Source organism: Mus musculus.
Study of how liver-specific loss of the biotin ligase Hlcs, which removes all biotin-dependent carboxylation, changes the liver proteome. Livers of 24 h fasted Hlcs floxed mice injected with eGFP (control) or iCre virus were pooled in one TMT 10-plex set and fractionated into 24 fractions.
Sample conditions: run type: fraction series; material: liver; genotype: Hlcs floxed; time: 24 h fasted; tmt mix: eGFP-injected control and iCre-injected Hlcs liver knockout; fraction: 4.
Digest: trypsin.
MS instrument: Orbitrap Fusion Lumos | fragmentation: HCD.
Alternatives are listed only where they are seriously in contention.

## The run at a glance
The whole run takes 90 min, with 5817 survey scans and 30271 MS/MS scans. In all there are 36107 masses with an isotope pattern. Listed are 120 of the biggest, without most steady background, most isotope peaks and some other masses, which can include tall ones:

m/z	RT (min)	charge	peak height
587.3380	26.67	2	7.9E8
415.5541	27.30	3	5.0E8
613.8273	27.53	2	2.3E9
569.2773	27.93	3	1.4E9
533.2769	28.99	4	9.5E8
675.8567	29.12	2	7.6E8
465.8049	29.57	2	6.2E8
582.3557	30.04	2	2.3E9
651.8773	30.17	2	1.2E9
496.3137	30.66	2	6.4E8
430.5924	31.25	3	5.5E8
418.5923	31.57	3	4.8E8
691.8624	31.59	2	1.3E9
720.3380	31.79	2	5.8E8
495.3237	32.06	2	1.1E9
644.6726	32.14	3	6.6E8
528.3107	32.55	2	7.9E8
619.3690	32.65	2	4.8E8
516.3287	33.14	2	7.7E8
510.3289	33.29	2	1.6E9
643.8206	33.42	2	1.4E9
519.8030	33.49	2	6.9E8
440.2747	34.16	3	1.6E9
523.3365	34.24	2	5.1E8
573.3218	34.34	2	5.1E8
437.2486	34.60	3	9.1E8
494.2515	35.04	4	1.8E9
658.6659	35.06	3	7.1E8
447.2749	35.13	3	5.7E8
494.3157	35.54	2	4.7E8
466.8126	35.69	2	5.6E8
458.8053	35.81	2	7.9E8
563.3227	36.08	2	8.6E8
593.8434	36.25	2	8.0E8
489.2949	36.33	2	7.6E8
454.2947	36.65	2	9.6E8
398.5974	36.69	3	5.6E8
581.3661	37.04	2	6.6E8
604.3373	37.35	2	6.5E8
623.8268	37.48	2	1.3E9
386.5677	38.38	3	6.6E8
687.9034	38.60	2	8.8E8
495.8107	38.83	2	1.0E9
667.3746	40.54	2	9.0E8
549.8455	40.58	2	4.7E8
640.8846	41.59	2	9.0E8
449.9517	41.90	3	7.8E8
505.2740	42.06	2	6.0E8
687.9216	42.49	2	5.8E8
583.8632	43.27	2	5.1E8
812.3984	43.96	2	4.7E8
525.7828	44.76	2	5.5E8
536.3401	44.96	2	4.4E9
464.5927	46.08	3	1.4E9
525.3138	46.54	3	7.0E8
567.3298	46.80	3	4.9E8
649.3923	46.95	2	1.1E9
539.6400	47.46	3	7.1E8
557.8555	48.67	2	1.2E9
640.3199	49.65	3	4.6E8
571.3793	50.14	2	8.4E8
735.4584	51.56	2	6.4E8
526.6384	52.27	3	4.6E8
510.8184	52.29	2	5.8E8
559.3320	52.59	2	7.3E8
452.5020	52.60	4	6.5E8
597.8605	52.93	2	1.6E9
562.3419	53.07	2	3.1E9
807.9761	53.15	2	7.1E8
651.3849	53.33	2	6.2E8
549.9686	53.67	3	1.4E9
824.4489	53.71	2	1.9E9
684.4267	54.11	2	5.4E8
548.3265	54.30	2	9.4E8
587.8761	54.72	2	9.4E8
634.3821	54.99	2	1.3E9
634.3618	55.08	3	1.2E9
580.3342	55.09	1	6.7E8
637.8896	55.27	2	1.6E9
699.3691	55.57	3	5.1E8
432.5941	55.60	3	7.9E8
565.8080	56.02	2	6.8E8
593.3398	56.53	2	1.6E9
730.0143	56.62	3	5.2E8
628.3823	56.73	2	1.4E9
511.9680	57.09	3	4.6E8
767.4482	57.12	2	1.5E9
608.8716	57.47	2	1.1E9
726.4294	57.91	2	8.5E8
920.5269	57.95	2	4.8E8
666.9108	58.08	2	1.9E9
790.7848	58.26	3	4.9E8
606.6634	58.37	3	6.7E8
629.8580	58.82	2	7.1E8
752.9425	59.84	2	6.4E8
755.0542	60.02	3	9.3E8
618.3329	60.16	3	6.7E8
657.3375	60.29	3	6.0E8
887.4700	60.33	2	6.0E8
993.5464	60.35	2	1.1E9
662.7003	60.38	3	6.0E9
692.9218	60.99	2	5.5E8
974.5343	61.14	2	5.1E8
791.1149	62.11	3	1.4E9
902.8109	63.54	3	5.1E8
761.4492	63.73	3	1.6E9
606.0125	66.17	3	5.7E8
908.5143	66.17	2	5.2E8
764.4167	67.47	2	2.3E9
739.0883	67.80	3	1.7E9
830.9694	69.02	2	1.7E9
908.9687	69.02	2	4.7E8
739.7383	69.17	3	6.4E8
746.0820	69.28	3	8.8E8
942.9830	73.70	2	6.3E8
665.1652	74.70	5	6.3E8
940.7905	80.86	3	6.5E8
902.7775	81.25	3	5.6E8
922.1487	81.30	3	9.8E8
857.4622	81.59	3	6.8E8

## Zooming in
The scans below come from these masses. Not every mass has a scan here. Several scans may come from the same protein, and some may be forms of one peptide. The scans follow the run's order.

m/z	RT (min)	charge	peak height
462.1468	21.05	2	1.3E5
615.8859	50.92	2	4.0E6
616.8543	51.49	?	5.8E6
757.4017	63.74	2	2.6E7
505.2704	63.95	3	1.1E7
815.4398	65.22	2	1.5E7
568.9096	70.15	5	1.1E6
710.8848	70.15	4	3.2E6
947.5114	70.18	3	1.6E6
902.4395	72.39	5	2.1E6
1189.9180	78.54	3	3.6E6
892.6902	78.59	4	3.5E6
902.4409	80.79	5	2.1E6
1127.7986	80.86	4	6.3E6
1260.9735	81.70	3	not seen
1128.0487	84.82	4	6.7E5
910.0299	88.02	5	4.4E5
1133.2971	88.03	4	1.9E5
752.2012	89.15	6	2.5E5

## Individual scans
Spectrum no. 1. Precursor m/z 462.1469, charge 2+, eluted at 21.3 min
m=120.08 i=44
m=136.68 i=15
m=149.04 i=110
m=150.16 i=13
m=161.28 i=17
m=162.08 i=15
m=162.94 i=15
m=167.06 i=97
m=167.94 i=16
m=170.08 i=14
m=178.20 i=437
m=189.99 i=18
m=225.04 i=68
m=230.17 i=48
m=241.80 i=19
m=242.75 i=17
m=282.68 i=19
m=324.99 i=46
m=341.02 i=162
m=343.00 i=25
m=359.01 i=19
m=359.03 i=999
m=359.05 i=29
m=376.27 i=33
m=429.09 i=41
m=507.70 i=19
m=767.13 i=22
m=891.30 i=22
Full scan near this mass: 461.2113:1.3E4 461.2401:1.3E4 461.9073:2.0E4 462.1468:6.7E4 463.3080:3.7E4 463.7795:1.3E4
Candidate peptides: unknown

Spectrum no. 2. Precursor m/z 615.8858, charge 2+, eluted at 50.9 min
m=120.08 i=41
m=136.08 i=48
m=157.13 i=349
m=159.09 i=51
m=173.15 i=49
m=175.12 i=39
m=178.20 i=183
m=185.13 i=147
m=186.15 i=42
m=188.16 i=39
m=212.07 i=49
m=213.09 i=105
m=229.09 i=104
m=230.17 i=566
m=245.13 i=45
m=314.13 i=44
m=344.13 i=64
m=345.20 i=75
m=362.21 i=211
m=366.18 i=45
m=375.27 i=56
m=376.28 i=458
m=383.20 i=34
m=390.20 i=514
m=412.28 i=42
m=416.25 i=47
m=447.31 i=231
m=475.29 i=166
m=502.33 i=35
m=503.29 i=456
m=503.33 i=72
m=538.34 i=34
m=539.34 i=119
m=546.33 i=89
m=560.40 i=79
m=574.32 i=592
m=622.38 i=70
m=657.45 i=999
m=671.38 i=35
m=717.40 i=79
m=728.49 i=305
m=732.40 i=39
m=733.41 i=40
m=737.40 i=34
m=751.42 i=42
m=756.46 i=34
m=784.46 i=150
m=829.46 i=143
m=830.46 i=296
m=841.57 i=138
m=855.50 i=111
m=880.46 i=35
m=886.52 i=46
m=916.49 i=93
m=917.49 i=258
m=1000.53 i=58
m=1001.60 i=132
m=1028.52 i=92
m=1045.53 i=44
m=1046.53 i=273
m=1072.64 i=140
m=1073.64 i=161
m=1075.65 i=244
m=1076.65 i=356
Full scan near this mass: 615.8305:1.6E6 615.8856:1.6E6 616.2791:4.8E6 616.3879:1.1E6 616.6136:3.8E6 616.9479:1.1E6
Candidate peptides: {"[TMT6plex]-C[Carbamidomethyl]LAPLAK[TMT6plex]": "99%"}
Peak identities:
- y4, 657.45
- b3, 574.32
- tag ion, 230.17
- b1, 390.20
- y1, 376.28
- b2, 503.29
- int. LA-CO, 157.13
- y5, 728.49
- y2, 447.31
- a1, 362.21
- a2, 475.29
- b5, 784.46
- int. LA, 185.13
- y6, 841.57
- b6, 855.50
- a3, 546.33
- y3, 560.40
- b4, 671.38
- a5, 756.46

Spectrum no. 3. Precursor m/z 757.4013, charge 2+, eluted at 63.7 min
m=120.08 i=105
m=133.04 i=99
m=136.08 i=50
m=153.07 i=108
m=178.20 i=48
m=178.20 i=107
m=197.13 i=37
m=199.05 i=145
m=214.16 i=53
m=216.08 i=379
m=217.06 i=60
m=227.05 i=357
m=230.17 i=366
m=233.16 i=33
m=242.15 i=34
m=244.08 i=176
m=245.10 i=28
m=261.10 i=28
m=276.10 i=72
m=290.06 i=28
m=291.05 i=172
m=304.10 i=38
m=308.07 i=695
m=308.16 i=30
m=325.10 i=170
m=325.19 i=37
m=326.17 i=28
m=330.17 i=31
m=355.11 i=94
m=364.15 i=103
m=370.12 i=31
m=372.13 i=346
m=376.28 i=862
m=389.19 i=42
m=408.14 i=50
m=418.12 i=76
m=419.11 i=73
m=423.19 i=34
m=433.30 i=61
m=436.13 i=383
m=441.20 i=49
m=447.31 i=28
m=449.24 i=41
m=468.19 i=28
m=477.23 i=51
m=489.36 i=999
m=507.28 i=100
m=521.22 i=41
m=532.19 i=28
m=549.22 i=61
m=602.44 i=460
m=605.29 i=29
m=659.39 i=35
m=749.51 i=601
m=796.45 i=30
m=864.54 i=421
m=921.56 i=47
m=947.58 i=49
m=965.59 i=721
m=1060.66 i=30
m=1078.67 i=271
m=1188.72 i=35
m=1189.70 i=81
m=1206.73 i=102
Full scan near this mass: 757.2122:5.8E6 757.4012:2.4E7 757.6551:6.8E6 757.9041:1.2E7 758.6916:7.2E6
Candidate peptides: {"C[Carbamidomethyl]M[Oxidation]QLTDFILK[TMT6plex]": "99%"}
Peak identities:
- y2, 489.36
- y1, 376.28
- y6, 965.59
- b2, 308.07
- y4, 749.51
- y3, 602.44
- y5, 864.54
- b3, 436.13
- tag ion, 230.17
- b3-CH4SO, 372.13
- y7, 1078.67
- b2-CH4SO, 244.08
- imm(F), 120.08
- int. TDF, 364.15
- y8, 1206.73
- a1, 133.04
- y8-NH3, 1189.70
- b3-H2O, 418.12
- b3-NH3, 419.11
- int. M[Oxidation]Q, 276.10
- b4, 549.22
- int. QL-CO, 214.16
- int. LTDF, 477.23
- a3, 408.14
- y6-H2O, 947.58
- int. M[Oxidation]QL, 389.19
- a4, 521.22
- y8-H2O, 1188.72
- int. QL, 242.15
- int. LTD, 330.17
- y7-H2O, 1060.66
- b2-H2O, 290.06
- b4-NH3, 532.19

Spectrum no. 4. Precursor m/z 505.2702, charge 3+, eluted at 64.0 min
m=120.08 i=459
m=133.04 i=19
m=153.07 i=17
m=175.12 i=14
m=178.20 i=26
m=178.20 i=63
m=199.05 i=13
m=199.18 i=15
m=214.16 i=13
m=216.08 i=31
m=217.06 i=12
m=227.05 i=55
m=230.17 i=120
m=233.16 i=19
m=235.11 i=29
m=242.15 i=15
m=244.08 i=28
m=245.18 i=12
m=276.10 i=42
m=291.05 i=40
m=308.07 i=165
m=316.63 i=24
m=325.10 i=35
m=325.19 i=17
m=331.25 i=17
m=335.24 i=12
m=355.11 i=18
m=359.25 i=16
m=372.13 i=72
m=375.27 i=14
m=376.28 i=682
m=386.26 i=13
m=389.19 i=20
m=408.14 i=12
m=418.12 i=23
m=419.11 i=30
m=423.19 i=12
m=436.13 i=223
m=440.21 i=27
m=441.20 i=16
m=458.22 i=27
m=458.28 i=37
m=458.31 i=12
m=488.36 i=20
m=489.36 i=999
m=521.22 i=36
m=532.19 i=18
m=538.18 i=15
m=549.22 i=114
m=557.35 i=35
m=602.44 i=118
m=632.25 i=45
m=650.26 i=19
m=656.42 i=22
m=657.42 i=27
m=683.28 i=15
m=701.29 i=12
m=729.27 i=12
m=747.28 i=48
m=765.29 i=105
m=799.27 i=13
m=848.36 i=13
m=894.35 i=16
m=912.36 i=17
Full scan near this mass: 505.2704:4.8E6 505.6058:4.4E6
The same neutral mass as scan 3, at another charge and at about the same time. Shared peaks include scan 3's b2, b3, b4, y1, y2 and y3.
Candidate peptides: {"C[Carbamidomethyl]M[Oxidation]QLTDFILK[TMT6plex]": "99%"}
Peak identities:
- y2, 489.36
- y1, 376.28
- imm(F), 120.08
- b3, 436.13
- b2, 308.07
- tag ion, 230.17
- y3, 602.44
- b4, 549.22
- b6, 765.29
- b3-CH4SO, 372.13
- b6-H2O, 747.28
- b5-H2O, 632.25
- int. M[Oxidation]Q, 276.10
- a4, 521.22
- b3-NH3, 419.11
- b2-CH4SO, 244.08
- int. QLTD, 458.22
- b3-H2O, 418.12
- int. M[Oxidation]QL, 389.19
- b5, 650.26
- a1, 133.04
- b4-NH3, 532.19
- b7, 912.36
- b7-H2O, 894.35
- y1-NH3, 359.25
- int. QL, 242.15
- b7-CH4SO, 848.36
- int. QL-CO, 214.16
- b6-CH4SO, 701.29
- a3, 408.14
- y2^2, 245.18

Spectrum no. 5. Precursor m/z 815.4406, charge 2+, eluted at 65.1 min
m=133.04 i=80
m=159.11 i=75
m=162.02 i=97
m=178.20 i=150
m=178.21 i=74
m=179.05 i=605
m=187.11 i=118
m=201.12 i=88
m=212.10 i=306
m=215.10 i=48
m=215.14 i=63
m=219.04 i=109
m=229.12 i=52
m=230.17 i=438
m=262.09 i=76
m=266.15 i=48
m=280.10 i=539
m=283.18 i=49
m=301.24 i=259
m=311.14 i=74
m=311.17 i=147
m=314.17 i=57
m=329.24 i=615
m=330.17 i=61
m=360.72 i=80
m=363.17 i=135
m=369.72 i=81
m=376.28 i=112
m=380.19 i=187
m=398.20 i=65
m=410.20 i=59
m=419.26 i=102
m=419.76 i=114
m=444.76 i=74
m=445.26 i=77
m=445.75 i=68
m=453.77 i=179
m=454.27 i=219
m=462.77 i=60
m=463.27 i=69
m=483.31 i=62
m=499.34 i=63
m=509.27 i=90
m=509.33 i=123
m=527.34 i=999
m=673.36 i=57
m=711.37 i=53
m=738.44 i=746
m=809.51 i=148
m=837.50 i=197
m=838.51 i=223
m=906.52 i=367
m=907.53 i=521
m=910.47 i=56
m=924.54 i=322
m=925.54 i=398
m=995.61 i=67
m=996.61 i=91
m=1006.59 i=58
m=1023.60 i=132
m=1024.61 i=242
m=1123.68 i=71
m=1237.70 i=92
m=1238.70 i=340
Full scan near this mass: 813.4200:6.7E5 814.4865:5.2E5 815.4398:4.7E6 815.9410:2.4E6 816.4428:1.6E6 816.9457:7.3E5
Candidate peptides: {"[TMT6plex]-VPTPNVSVVDLTC[Carbamidomethyl]": "99%"}
Peak identities:
- b3, 527.34
- b5, 738.44
- b1, 329.24
- y1, 179.05
- y2, 280.10
- tag ion, 230.17
- b7-H2O, 906.52
- b7, 924.54
- int. PN, 212.10
- a1, 301.24
- b6, 837.50
- a6, 809.51
- int. PNV, 311.17
- b8, 1023.60
- b3-H2O, 509.33
- int. VS, 187.11
- b10, 1237.70
- int. PTPNV, 509.27
- int. DL-CO, 201.12
- imm(C(cam)), 133.04
- y2-H2O, 262.09
- int. VS-CO, 159.11
- a8, 995.61
- int. PNVS, 398.20
- a3, 499.34
- int. LT, 215.14
- int. DLT, 330.17
- int. PTPN, 410.20
- int. VVD, 314.17
- int. DL, 229.12
- int. VD, 215.10

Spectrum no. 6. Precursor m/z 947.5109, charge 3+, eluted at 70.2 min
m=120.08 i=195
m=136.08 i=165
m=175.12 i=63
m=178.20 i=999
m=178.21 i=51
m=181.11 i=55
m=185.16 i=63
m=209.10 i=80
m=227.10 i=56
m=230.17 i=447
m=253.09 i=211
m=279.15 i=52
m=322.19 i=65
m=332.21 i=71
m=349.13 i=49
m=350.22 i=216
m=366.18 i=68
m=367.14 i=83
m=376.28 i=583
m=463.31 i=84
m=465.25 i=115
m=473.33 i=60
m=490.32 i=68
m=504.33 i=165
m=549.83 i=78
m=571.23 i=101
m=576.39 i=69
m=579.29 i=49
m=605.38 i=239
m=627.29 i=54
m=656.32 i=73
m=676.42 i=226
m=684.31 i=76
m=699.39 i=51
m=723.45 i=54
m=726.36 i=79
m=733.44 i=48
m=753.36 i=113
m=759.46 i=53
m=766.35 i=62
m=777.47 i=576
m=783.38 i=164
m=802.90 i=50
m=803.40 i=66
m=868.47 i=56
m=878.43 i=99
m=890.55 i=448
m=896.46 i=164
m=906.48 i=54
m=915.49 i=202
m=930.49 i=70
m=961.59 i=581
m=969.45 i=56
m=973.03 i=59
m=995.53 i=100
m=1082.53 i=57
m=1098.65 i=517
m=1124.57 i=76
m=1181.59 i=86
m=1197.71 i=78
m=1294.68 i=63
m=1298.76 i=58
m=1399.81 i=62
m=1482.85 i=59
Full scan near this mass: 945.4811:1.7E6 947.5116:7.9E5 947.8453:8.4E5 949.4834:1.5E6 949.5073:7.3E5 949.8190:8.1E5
Candidate peptides: {"VIHDNFGIVEGLM[Oxidation]TTVHAITATQK[TMT6plex]": "99%"}
Peak identities:
- y1, 376.28
- y7, 961.59
- y5, 777.47
- y8, 1098.65
- y6, 890.55
- tag ion, 230.17
- y3, 605.38
- y4, 676.42
- b3, 350.22
- int. HD, 253.09
- imm(F), 120.08
- y2, 504.33
- b8, 896.46
- b7, 783.38
- b4, 465.25
- b9, 995.53
- b11, 1181.59
- int. HDN, 367.14
- int. HA, 209.10
- b6, 726.36
- y9, 1197.71
- y8^2, 549.83
- b10, 1124.57
- b3-H2O, 332.21
- int. IHD, 366.18
- int. HAI, 322.19
- a2, 185.16
- b12, 1294.68
- b7-NH3, 766.35
- y11, 1399.81
- y12-CH4SO, 1482.85
- y16^2, 973.03
- y10, 1298.76
- a8, 868.47
- int. HA-CO, 181.11
- y5-H2O, 759.46
- b5, 579.29

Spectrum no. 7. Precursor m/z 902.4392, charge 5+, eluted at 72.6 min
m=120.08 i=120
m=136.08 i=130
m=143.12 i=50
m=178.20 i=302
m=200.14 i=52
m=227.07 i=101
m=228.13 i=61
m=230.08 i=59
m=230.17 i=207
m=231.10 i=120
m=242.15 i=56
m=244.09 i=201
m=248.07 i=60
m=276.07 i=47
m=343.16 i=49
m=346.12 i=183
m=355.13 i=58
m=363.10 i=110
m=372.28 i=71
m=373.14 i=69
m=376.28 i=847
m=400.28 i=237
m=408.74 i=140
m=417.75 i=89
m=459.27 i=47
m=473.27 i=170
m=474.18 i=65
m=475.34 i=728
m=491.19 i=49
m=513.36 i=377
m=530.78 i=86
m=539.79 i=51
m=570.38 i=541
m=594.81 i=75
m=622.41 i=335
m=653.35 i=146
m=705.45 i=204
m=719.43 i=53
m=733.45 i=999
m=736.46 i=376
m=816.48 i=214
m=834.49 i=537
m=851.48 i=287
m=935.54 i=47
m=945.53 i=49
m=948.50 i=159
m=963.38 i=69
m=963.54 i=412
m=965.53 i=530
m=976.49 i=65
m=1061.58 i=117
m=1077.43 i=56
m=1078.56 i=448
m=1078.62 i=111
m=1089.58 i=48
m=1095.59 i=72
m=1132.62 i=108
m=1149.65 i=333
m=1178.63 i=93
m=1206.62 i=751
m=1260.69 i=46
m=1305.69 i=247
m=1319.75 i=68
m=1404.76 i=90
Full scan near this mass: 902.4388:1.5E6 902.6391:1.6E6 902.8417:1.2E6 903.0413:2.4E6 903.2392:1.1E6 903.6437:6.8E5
Candidate peptides: {"[TMT6plex]-GILGYTEDQVVSC[Carbamidomethyl]DFNSNSHSSTFDAGAGIALNDNFVK[TMT6plex]": "99%"}
Peak identities:
- b5, 733.45
- y1, 376.28
- b9, 1206.62
- y2, 475.34
- b4, 570.38
- b6, 834.49
- y6, 965.53
- b8, 1078.56
- b7, 963.54
- b3, 513.36
- y4, 736.46
- y3, 622.41
- y8, 1149.65
- y5, 851.48
- b10, 1305.69
- b2, 400.28
- b6-H2O, 816.48
- tag ion, 230.17
- a5, 705.45
- int. DQ, 244.09
- int. TED, 346.12
- y6-NH3, 948.50
- imm(Y), 136.08
- imm(F), 120.08
- int. TE, 231.10
- y7-NH3, 1061.58
- y7, 1078.62
- int. SC[Carbamidomethyl]D, 363.10
- y8-NH3, 1132.62
- a9, 1178.63
- b11, 1404.76
- a2, 372.28
- int. EDQ, 373.14
- y10, 1319.75
- int. TEDQ, 474.18
- y17-NH3^2, 976.49
- int. QV, 228.13
- int. SC[Carbamidomethyl], 248.07
- int. ND, 230.08
- int. EDQ-H2O, 355.13
- int. AGI, 242.15
- y4-NH3, 719.43
- int. QV-CO, 200.14
- b7-H2O, 945.53
- int. DQV, 343.16
- int. NDNF, 491.19
- a7, 935.54
- int. C[Carbamidomethyl]D, 276.07

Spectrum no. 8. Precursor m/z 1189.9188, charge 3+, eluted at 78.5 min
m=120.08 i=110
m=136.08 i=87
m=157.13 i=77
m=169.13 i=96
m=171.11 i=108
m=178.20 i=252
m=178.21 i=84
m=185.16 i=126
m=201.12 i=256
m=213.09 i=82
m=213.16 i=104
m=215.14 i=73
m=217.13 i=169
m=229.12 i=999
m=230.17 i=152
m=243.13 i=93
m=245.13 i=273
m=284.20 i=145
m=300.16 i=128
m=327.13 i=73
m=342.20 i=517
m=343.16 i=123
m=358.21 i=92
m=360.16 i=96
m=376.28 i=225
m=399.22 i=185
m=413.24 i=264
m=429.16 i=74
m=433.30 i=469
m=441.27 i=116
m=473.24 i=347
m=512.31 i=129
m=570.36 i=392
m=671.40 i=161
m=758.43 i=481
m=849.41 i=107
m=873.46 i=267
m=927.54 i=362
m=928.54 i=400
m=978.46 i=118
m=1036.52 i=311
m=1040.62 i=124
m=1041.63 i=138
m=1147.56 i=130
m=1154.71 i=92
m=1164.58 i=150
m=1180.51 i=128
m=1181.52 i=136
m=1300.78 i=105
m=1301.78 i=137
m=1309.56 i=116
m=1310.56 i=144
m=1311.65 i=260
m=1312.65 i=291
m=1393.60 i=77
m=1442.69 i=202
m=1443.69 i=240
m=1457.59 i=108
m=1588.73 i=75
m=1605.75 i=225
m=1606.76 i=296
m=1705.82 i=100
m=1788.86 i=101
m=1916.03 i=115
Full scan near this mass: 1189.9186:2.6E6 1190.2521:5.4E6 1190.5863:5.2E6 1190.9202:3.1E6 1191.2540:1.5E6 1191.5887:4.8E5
Candidate peptides: {"VEIVAINDPFIDLNYM[Oxidation]VYMFQYDSTHGK[TMT6plex]": "95%"}
Peak identities:
- b2, 229.12
- b3, 342.20
- y5, 758.43
- y2, 433.30
- y3, 570.36
- int. DPFI, 473.24
- y7, 1036.52
- y11 M+1, 1606.76
- y9 M+1, 1312.65
- int. PF, 245.13
- y6, 873.46
- int. EIVA, 413.24
- y9, 1311.65
- a2, 201.12
- y10 M+1, 1443.69
- y1, 376.28
- y11, 1605.75
- y10, 1442.69
- int. PF-CO, 217.13
- y4, 671.40
- tag ion, 230.17
- y8, 1164.58
- int. IVA, 284.20
- y8-NH3, 1147.56
- b5, 512.31
- int. IV-CO, 185.16
- int. IND, 343.16
- b4, 441.27
- imm(F), 120.08
- int. VA, 171.11
- int. IV, 213.16
- int. DPF, 360.16
- int. EI, 243.13
- int. PFI, 358.21
- imm(Y), 136.08
- int. DP, 213.09
- y11-NH3, 1588.73
- int. NDP, 327.13
- int. EI-CO, 215.14

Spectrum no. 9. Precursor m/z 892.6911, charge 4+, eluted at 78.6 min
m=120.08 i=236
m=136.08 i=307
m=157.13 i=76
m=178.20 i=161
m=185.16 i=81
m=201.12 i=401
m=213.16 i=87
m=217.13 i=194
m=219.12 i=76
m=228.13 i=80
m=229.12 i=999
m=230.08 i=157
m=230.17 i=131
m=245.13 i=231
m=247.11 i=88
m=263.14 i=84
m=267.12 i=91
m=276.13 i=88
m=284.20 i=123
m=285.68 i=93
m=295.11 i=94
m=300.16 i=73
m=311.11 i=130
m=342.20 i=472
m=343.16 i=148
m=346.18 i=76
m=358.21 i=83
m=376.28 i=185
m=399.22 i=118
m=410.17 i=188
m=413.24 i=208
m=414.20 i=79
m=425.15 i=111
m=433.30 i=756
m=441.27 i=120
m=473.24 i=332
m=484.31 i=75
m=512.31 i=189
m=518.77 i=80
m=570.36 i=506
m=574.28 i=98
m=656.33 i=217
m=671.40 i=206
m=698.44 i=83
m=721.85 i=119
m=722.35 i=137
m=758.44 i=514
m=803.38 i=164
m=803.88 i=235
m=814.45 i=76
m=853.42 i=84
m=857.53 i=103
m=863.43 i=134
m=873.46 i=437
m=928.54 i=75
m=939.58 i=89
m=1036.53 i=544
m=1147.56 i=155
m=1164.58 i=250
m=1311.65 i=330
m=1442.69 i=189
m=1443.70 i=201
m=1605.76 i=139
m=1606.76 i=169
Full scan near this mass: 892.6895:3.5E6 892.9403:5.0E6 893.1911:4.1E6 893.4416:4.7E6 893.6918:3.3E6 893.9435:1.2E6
Same neutral mass as scan 8, at another charge and at about the same time. The peaks in common include that scan's y4, y5, y6, y7, y8, y9, y10 and y11.
Candidate peptides: {"VEIVAINDPFIDLNYM[Oxidation]VYMFQYDSTHGK[TMT6plex]": "95%"}
Peak identities:
- b2, 229.12
- y2, 433.30
- y7, 1036.53
- y5, 758.44
- y3, 570.36
- b3, 342.20
- y6, 873.46
- a2, 201.12
- int. DPFI, 473.24
- y9, 1311.65
- imm(Y), 136.08
- y8, 1164.58
- imm(F), 120.08
- y11^2 M+1, 803.88
- int. PF, 245.13
- y9^2, 656.33
- int. EIVA, 413.24
- y4, 671.40
- y10 M+1, 1443.70
- int. PF-CO, 217.13
- b5, 512.31
- y10, 1442.69
- int. YM[Oxidation]V, 410.17
- y1, 376.28
- y11 M+1, 1606.76
- y11^2, 803.38
- y8-NH3, 1147.56
- int. IND, 343.16
- y11, 1605.76
- y10^2 M+1, 722.35
- tag ion, 230.17
- int. YM[Oxidation], 311.11
- int. IVA, 284.20
- b4, 441.27
- y10^2, 721.85
- int. NYM[Oxidation], 425.15
- y8-NH3^2, 574.28
- int. YM, 295.11
- y3^2, 285.68
- int. YM-CO, 267.12
- int. M[Oxidation]V, 247.11
- int. FQ, 276.13
- int. IV, 213.16
- int. VY, 263.14
- int. PFI, 358.21
- int. IV-CO, 185.16
- y7^2, 518.77
- int. IN, 228.13
- int. AIND, 414.20
- int. M[Oxidation]V-CO, 219.12
- y7^3, 346.18
- a5, 484.31

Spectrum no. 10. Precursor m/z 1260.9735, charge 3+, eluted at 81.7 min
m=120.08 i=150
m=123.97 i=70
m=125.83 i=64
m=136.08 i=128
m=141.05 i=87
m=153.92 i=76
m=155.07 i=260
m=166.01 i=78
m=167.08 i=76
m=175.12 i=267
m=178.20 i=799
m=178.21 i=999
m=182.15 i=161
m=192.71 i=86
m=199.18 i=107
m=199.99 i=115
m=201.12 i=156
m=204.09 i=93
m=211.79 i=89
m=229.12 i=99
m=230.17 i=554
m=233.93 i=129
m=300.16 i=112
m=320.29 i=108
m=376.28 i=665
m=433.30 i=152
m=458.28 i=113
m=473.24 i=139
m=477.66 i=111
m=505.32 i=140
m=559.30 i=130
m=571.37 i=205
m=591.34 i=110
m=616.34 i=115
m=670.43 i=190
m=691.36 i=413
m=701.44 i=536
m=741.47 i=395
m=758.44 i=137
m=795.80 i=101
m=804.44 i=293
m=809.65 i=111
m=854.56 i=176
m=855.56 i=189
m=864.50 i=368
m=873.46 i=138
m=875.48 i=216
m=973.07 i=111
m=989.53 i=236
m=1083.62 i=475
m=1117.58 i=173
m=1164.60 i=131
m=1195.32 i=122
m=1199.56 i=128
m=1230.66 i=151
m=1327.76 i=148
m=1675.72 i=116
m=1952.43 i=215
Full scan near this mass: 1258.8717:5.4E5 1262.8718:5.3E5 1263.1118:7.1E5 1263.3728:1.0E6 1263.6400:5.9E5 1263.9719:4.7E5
Compared with scan 9, the neutral mass is about 213.16 Da heavier. Shared peaks include scan 9's y1, y2, y5 and y6.
Candidate peptides: {"[TMT6plex]-VEIVAINDPFIDLNYMVYMFQYDSTHGK[TMT6plex]": "90%"}
Peak identities:
- y1, 376.28
- tag ion, 230.17
- b8, 1083.62
- b5, 741.47
- b3, 571.37
- b4, 670.43
- b6 M+1, 855.56
- b6, 854.56
- y2, 433.30
- imm(F), 120.08
- int. DPFI, 473.24
- y6, 873.46
- y5, 758.44
- imm(Y), 136.08
- b2, 458.28

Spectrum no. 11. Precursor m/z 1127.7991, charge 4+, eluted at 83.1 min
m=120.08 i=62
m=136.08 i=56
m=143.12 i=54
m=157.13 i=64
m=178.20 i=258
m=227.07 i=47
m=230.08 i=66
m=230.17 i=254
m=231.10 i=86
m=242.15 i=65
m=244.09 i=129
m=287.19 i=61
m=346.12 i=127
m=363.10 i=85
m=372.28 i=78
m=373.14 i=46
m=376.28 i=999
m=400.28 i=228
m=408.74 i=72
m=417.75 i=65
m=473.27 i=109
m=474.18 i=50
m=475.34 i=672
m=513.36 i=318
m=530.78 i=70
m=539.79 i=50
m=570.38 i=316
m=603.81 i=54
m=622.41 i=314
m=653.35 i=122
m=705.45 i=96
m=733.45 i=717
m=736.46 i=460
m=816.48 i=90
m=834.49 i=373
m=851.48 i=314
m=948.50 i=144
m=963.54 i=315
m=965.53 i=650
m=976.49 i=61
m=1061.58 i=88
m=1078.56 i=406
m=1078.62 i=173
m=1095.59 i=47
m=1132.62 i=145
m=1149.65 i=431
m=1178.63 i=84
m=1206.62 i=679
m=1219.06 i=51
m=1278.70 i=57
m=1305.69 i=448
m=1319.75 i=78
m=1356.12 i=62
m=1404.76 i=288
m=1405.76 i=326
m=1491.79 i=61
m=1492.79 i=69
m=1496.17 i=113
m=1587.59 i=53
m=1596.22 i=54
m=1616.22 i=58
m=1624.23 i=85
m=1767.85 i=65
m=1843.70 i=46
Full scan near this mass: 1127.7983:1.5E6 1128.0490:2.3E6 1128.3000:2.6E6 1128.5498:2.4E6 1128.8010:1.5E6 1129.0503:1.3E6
The same neutral mass as scan 7, in a different charge state, but 10 min later. Recurring here: that scan's y2, y3, y4, y5, y6, y7, y8 and y10.
Candidate peptides: {"[TMT6plex]-GILGYTEDQVVSC[Carbamidomethyl]DFNSNSHSSTFDAGAGIALNDNFVK[TMT6plex]": "99%"}
Peak identities:
- y1, 376.28
- b5, 733.45
- b9, 1206.62
- y2, 475.34
- y6, 965.53
- y4, 736.46
- b10, 1305.69
- y8, 1149.65
- b8, 1078.56
- b6, 834.49
- b11 M+1, 1405.76
- b3, 513.36
- b4, 570.38
- b7, 963.54
- y3, 622.41
- y5, 851.48
- b11, 1404.76
- tag ion, 230.17
- b2, 400.28
- y7, 1078.62
- y8-NH3, 1132.62
- y6-NH3, 948.50
- int. DQ, 244.09
- int. TED, 346.12
- a5, 705.45
- b6-H2O, 816.48
- y7-NH3, 1061.58
- int. TE, 231.10
- int. SC[Carbamidomethyl]D, 363.10
- a9, 1178.63
- a2, 372.28
- y10, 1319.75
- b12 M+1, 1492.79
- int. ND, 230.08
- int. AGI, 242.15
- b23-NH3^2, 1356.12
- imm(F), 120.08
- y17-NH3^2, 976.49
- b12, 1491.79
- b1, 287.19
- imm(Y), 136.08
- int. TEDQ, 474.18
- int. EDQ, 373.14

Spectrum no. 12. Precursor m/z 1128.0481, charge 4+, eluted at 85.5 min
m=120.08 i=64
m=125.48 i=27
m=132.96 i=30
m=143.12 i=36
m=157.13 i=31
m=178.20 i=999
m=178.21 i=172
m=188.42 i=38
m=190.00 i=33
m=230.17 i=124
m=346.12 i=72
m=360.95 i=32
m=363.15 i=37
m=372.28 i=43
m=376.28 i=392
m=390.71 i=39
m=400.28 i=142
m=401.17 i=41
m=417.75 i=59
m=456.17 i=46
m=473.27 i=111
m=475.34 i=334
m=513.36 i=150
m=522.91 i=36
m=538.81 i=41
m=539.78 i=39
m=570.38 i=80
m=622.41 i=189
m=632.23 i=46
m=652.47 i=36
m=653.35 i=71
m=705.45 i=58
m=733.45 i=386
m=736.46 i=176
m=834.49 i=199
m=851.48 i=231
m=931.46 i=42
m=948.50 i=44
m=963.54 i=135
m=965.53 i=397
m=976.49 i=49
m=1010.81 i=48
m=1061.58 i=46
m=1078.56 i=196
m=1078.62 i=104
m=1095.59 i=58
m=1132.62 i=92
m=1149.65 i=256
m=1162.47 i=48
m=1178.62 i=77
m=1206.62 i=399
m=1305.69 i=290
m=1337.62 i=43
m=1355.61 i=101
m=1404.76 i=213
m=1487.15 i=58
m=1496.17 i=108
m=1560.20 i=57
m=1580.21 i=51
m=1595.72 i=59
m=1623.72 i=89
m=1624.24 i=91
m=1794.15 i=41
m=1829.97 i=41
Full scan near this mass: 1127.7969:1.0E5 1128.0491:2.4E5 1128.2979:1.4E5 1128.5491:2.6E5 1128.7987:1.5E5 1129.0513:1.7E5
Candidate peptides: {"[TMT6plex]-GILGYTEDQVVSC[Carbamidomethyl]DFNSNSHSSTFDAGAGIALNDNFVK[TMT6plex] via the M+1 peak": "45%", "[TMT6plex]-GILGYTEDQVVSC[Carbamidomethyl]DFN[Deamidated]SNSHSSTFDAGAGIALNDNFVK[TMT6plex]": "20%", "[TMT6plex]-GILGYTEDQVVSC[Carbamidomethyl]DFNSN[Deamidated]SHSSTFDAGAGIALNDNFVK[TMT6plex]": "20%", "anything else": "15%"}
Peak identities (first sequence):
- b9, 1206.62
- y6, 965.53
- y1, 376.28
- b5, 733.45
- y2, 475.34
- b10, 1305.69
- y8, 1149.65
- y5, 851.48
- b11, 1404.76
- b6, 834.49
- b8, 1078.56
- y3, 622.41
- y4, 736.46
- b3, 513.36
- b2, 400.28
- b7, 963.54
- tag ion, 230.17
- b23-H2O^2, 1355.61
- y8-NH3, 1132.62
- b29^2, 1623.72
- b4, 570.38
- a9, 1178.62
- int. TED, 346.12
- imm(F), 120.08
- a5, 705.45
- b25-NH3^2, 1487.15
- y7-NH3, 1061.58
- y6-NH3, 948.50
- a2, 372.28

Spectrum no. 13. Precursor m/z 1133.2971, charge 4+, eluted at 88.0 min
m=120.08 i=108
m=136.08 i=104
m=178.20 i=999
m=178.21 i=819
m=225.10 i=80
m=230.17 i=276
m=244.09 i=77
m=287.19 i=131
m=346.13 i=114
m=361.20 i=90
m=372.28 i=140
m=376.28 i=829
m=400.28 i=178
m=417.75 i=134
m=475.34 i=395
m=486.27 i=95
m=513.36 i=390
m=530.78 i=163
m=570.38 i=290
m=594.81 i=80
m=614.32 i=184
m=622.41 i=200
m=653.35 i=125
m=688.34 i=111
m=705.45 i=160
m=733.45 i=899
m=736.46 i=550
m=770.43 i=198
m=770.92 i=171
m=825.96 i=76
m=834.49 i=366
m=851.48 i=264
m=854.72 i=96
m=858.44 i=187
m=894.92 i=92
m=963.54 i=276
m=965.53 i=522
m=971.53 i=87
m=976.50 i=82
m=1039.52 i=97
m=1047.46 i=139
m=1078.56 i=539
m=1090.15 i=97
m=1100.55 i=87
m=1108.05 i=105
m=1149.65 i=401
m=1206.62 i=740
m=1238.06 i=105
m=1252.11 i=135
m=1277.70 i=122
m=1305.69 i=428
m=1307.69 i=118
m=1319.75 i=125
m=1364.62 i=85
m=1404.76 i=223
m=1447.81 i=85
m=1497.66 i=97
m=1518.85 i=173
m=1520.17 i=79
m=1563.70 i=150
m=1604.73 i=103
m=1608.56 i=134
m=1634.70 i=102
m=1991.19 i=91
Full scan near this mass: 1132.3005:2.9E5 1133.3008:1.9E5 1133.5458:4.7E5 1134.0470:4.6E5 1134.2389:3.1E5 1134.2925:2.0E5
Against scan 11, the neutral mass is about 21.99 Da heavier. Recurring here: that scan's y1, y2, y3, y4, y5, y6, y8 and y10.
Candidate peptides: {"[TMT6plex]-GILGYTEDQVVSC[Carbamidomethyl]DFNSNSHSSTFDAGAGIALNDNFVK[TMT6plex] + a sodium ion in place of a proton (+21.982 Da) (site open)": "90%"}
Peak identities:
- b5, 733.45
- y1, 376.28
- b9, 1206.62
- y4, 736.46
- b8, 1078.56
- y6, 965.53
- b10, 1305.69
- y8, 1149.65
- y2, 475.34
- b3, 513.36
- b6, 834.49
- b4, 570.38
- b7, 963.54
- tag ion, 230.17
- y5, 851.48
- b11, 1404.76
- y3, 622.41
- b2, 400.28
- y13, 1518.85
- a5, 705.45
- y27^2, 1563.70
- a2, 372.28
- y22^2, 1252.11
- b1, 287.19
- y10, 1319.75
- a10, 1277.70
- int. TED, 346.13
- imm(F), 120.08
- y19^2, 1108.05
- imm(Y), 136.08
- y28-NH3^2, 1604.73
- y18^2, 1039.52
- b25-H2O^2, 1497.66
- b23^2, 1364.62
- y12, 1447.81
- int. SH, 225.10
- int. DQ, 244.09

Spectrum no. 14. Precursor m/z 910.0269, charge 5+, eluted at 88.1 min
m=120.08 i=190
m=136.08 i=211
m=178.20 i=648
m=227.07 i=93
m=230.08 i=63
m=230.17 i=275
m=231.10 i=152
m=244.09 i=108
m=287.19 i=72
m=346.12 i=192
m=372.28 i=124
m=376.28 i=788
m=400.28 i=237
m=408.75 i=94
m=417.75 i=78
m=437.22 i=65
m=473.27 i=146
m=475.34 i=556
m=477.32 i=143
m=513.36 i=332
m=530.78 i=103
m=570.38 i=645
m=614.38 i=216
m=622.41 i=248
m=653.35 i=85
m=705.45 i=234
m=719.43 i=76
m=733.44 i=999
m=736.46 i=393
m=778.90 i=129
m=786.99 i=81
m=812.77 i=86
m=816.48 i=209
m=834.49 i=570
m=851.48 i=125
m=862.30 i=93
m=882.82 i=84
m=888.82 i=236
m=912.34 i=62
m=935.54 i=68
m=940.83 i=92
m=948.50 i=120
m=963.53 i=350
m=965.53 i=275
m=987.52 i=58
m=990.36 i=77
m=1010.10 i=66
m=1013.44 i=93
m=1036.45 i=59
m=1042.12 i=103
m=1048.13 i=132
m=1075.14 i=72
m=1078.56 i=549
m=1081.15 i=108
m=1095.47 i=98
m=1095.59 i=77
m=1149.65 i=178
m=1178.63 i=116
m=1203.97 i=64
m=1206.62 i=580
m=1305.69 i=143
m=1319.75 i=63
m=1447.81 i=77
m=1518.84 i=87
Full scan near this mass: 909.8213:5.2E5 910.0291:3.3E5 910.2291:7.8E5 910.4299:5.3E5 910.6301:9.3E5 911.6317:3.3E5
Against scan 11, this peptide measures about 37.93 Da heavier. Shared peaks include that scan's y1, y2, y3, y4, y5, y6, y8 and y10.
Candidate peptides: {"[TMT6plex]-GILGYTEDQVVSC[Carbamidomethyl]DFNSNSHSSTFDAGAGIALNDNFVK[TMT6plex] + a calcium ion in place of two protons (+37.947 Da) (site open)": "90%"}
Peak identities:
- b5, 733.44
- y1, 376.28
- b4, 570.38
- b9, 1206.62
- b6, 834.49
- y2, 475.34
- b8, 1078.56
- y4, 736.46
- b7, 963.53
- b3, 513.36
- y6, 965.53
- tag ion, 230.17
- y3, 622.41
- b2, 400.28
- a5, 705.45
- imm(Y), 136.08
- b6-H2O, 816.48
- int. TED, 346.12
- imm(F), 120.08
- y8, 1149.65
- int. TE, 231.10
- b10, 1305.69
- y27^3, 1048.13
- y5, 851.48
- a2, 372.28
- y6-NH3, 948.50
- a9, 1178.63
- y28^3, 1081.15
- int. DQ, 244.09
- y13, 1518.84
- y12, 1447.81
- y4-NH3, 719.43
- b1, 287.19
- a7, 935.54
- int. ND, 230.08
- y10, 1319.75

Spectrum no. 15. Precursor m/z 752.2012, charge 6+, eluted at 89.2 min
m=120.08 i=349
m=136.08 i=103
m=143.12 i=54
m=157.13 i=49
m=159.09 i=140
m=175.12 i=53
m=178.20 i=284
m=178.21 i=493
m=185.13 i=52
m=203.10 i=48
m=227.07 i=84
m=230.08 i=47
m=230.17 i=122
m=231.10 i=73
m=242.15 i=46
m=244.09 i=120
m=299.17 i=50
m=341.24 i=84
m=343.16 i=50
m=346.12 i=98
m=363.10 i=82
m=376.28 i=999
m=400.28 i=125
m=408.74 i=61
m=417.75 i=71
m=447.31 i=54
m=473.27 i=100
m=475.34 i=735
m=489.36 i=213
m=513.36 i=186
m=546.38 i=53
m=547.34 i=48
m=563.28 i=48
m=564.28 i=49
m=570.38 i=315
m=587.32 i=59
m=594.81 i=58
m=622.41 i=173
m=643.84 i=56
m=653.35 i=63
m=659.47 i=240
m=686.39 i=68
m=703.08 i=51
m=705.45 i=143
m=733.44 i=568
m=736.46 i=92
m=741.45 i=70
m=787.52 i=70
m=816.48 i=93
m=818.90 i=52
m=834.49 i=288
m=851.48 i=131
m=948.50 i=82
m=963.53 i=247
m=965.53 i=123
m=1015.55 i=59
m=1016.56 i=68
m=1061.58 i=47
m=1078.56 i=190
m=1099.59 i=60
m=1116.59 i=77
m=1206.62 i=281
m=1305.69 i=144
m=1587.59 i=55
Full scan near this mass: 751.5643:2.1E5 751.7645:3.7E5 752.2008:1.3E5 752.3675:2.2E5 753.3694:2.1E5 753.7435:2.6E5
Same neutral mass as scan 11, in a different charge state, but 6 min later. Recurring here: scan 11's b9, b10, y1, y2, y3, y4, y5 and y6.
Candidate peptides: {"[TMT6plex]-GILGYTEDQVVSC[Carbamidomethyl]DFNSNSHSSTFDAGAGIALNDNFVK[TMT6plex]": "90%"}
Peak identities:
- y1, 376.28
- y2, 475.34
- b5, 733.44
- imm(F), 120.08
- b4, 570.38
- b6, 834.49
- b9, 1206.62
- b7, 963.53
- b8, 1078.56
- b3, 513.36
- y3, 622.41
- b10, 1305.69
- a5, 705.45
- y5, 851.48
- b2, 400.28
- y6, 965.53
- tag ion, 230.17
- int. DQ, 244.09
- imm(Y), 136.08
- int. TED, 346.12
- b6-H2O, 816.48
- y4, 736.46
- y6-NH3, 948.50
- int. SC[Carbamidomethyl]D, 363.10
- int. TE, 231.10
- int. IA, 185.13
- int. ALN, 299.17
- int. DQV, 343.16
- int. IA-CO, 157.13
- int. TE-CO, 203.10
- int. ND, 230.08
- y7-NH3, 1061.58
- int. AGI, 242.15

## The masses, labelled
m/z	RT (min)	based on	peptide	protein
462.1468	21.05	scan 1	unknown	-
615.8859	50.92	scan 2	[TMT6plex]-C[Carbamidomethyl]LAPLAK[TMT6plex]	Gapdh (or a close relative)
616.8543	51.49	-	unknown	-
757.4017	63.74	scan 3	C[Carbamidomethyl]M[Oxidation]QLTDFILK[TMT6plex]	Rpl14
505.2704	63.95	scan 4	C[Carbamidomethyl]M[Oxidation]QLTDFILK[TMT6plex]	Rpl14
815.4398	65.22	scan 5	[TMT6plex]-VPTPNVSVVDLTC[Carbamidomethyl]	Gapdh (or a close relative)
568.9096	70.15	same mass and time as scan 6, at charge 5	VIHDNFGIVEGLM[Oxidation]TTVHAITATQK[TMT6plex]	Gapdh
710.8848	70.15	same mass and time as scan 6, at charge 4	VIHDNFGIVEGLM[Oxidation]TTVHAITATQK[TMT6plex]	Gapdh
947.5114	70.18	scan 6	VIHDNFGIVEGLM[Oxidation]TTVHAITATQK[TMT6plex]	Gapdh
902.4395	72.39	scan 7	[TMT6plex]-GILGYTEDQVVSC[Carbamidomethyl]DFNSNSHSSTFDAGAGIALNDNFVK[TMT6plex]	Gapdh
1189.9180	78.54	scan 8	VEIVAINDPFIDLNYM[Oxidation]VYMFQYDSTHGK[TMT6plex]	Gapdh
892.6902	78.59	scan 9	VEIVAINDPFIDLNYM[Oxidation]VYMFQYDSTHGK[TMT6plex]	Gapdh
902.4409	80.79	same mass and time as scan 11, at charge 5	[TMT6plex]-GILGYTEDQVVSC[Carbamidomethyl]DFNSNSHSSTFDAGAGIALNDNFVK[TMT6plex]	Gapdh
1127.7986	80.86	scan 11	[TMT6plex]-GILGYTEDQVVSC[Carbamidomethyl]DFNSNSHSSTFDAGAGIALNDNFVK[TMT6plex]	Gapdh
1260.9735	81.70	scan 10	[TMT6plex]-VEIVAINDPFIDLNYMVYMFQYDSTHGK[TMT6plex]	Gapdh
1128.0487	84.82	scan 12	[TMT6plex]-GILGYTEDQVVSC[Carbamidomethyl]DFNSNSHSSTFDAGAGIALNDNFVK[TMT6plex] via the M+1 peak (modification uncertain)	Gapdh
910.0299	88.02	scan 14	[TMT6plex]-GILGYTEDQVVSC[Carbamidomethyl]DFNSNSHSSTFDAGAGIALNDNFVK[TMT6plex] with a calcium ion in place of two protons (+37.947 Da); the site is not settled	Gapdh
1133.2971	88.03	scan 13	[TMT6plex]-GILGYTEDQVVSC[Carbamidomethyl]DFNSNSHSSTFDAGAGIALNDNFVK[TMT6plex] with a sodium ion in place of a proton (+21.982 Da); the site is not settled	Gapdh
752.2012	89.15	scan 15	[TMT6plex]-GILGYTEDQVVSC[Carbamidomethyl]DFNSNSHSSTFDAGAGIALNDNFVK[TMT6plex]	Gapdh

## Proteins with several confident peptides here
- Scans 2, 5, 6, 7, 8, 9, 10, 11, 12, 13, 14 and 15: 5 peptides of Glyceraldehyde-3-phosphate dehydrogenase (Gapdh, P16858). These scans cover residues 26-53, 154-184, 233-245 and 270-307 of its 333 residues. 2 of the peptides could also come from a close relative.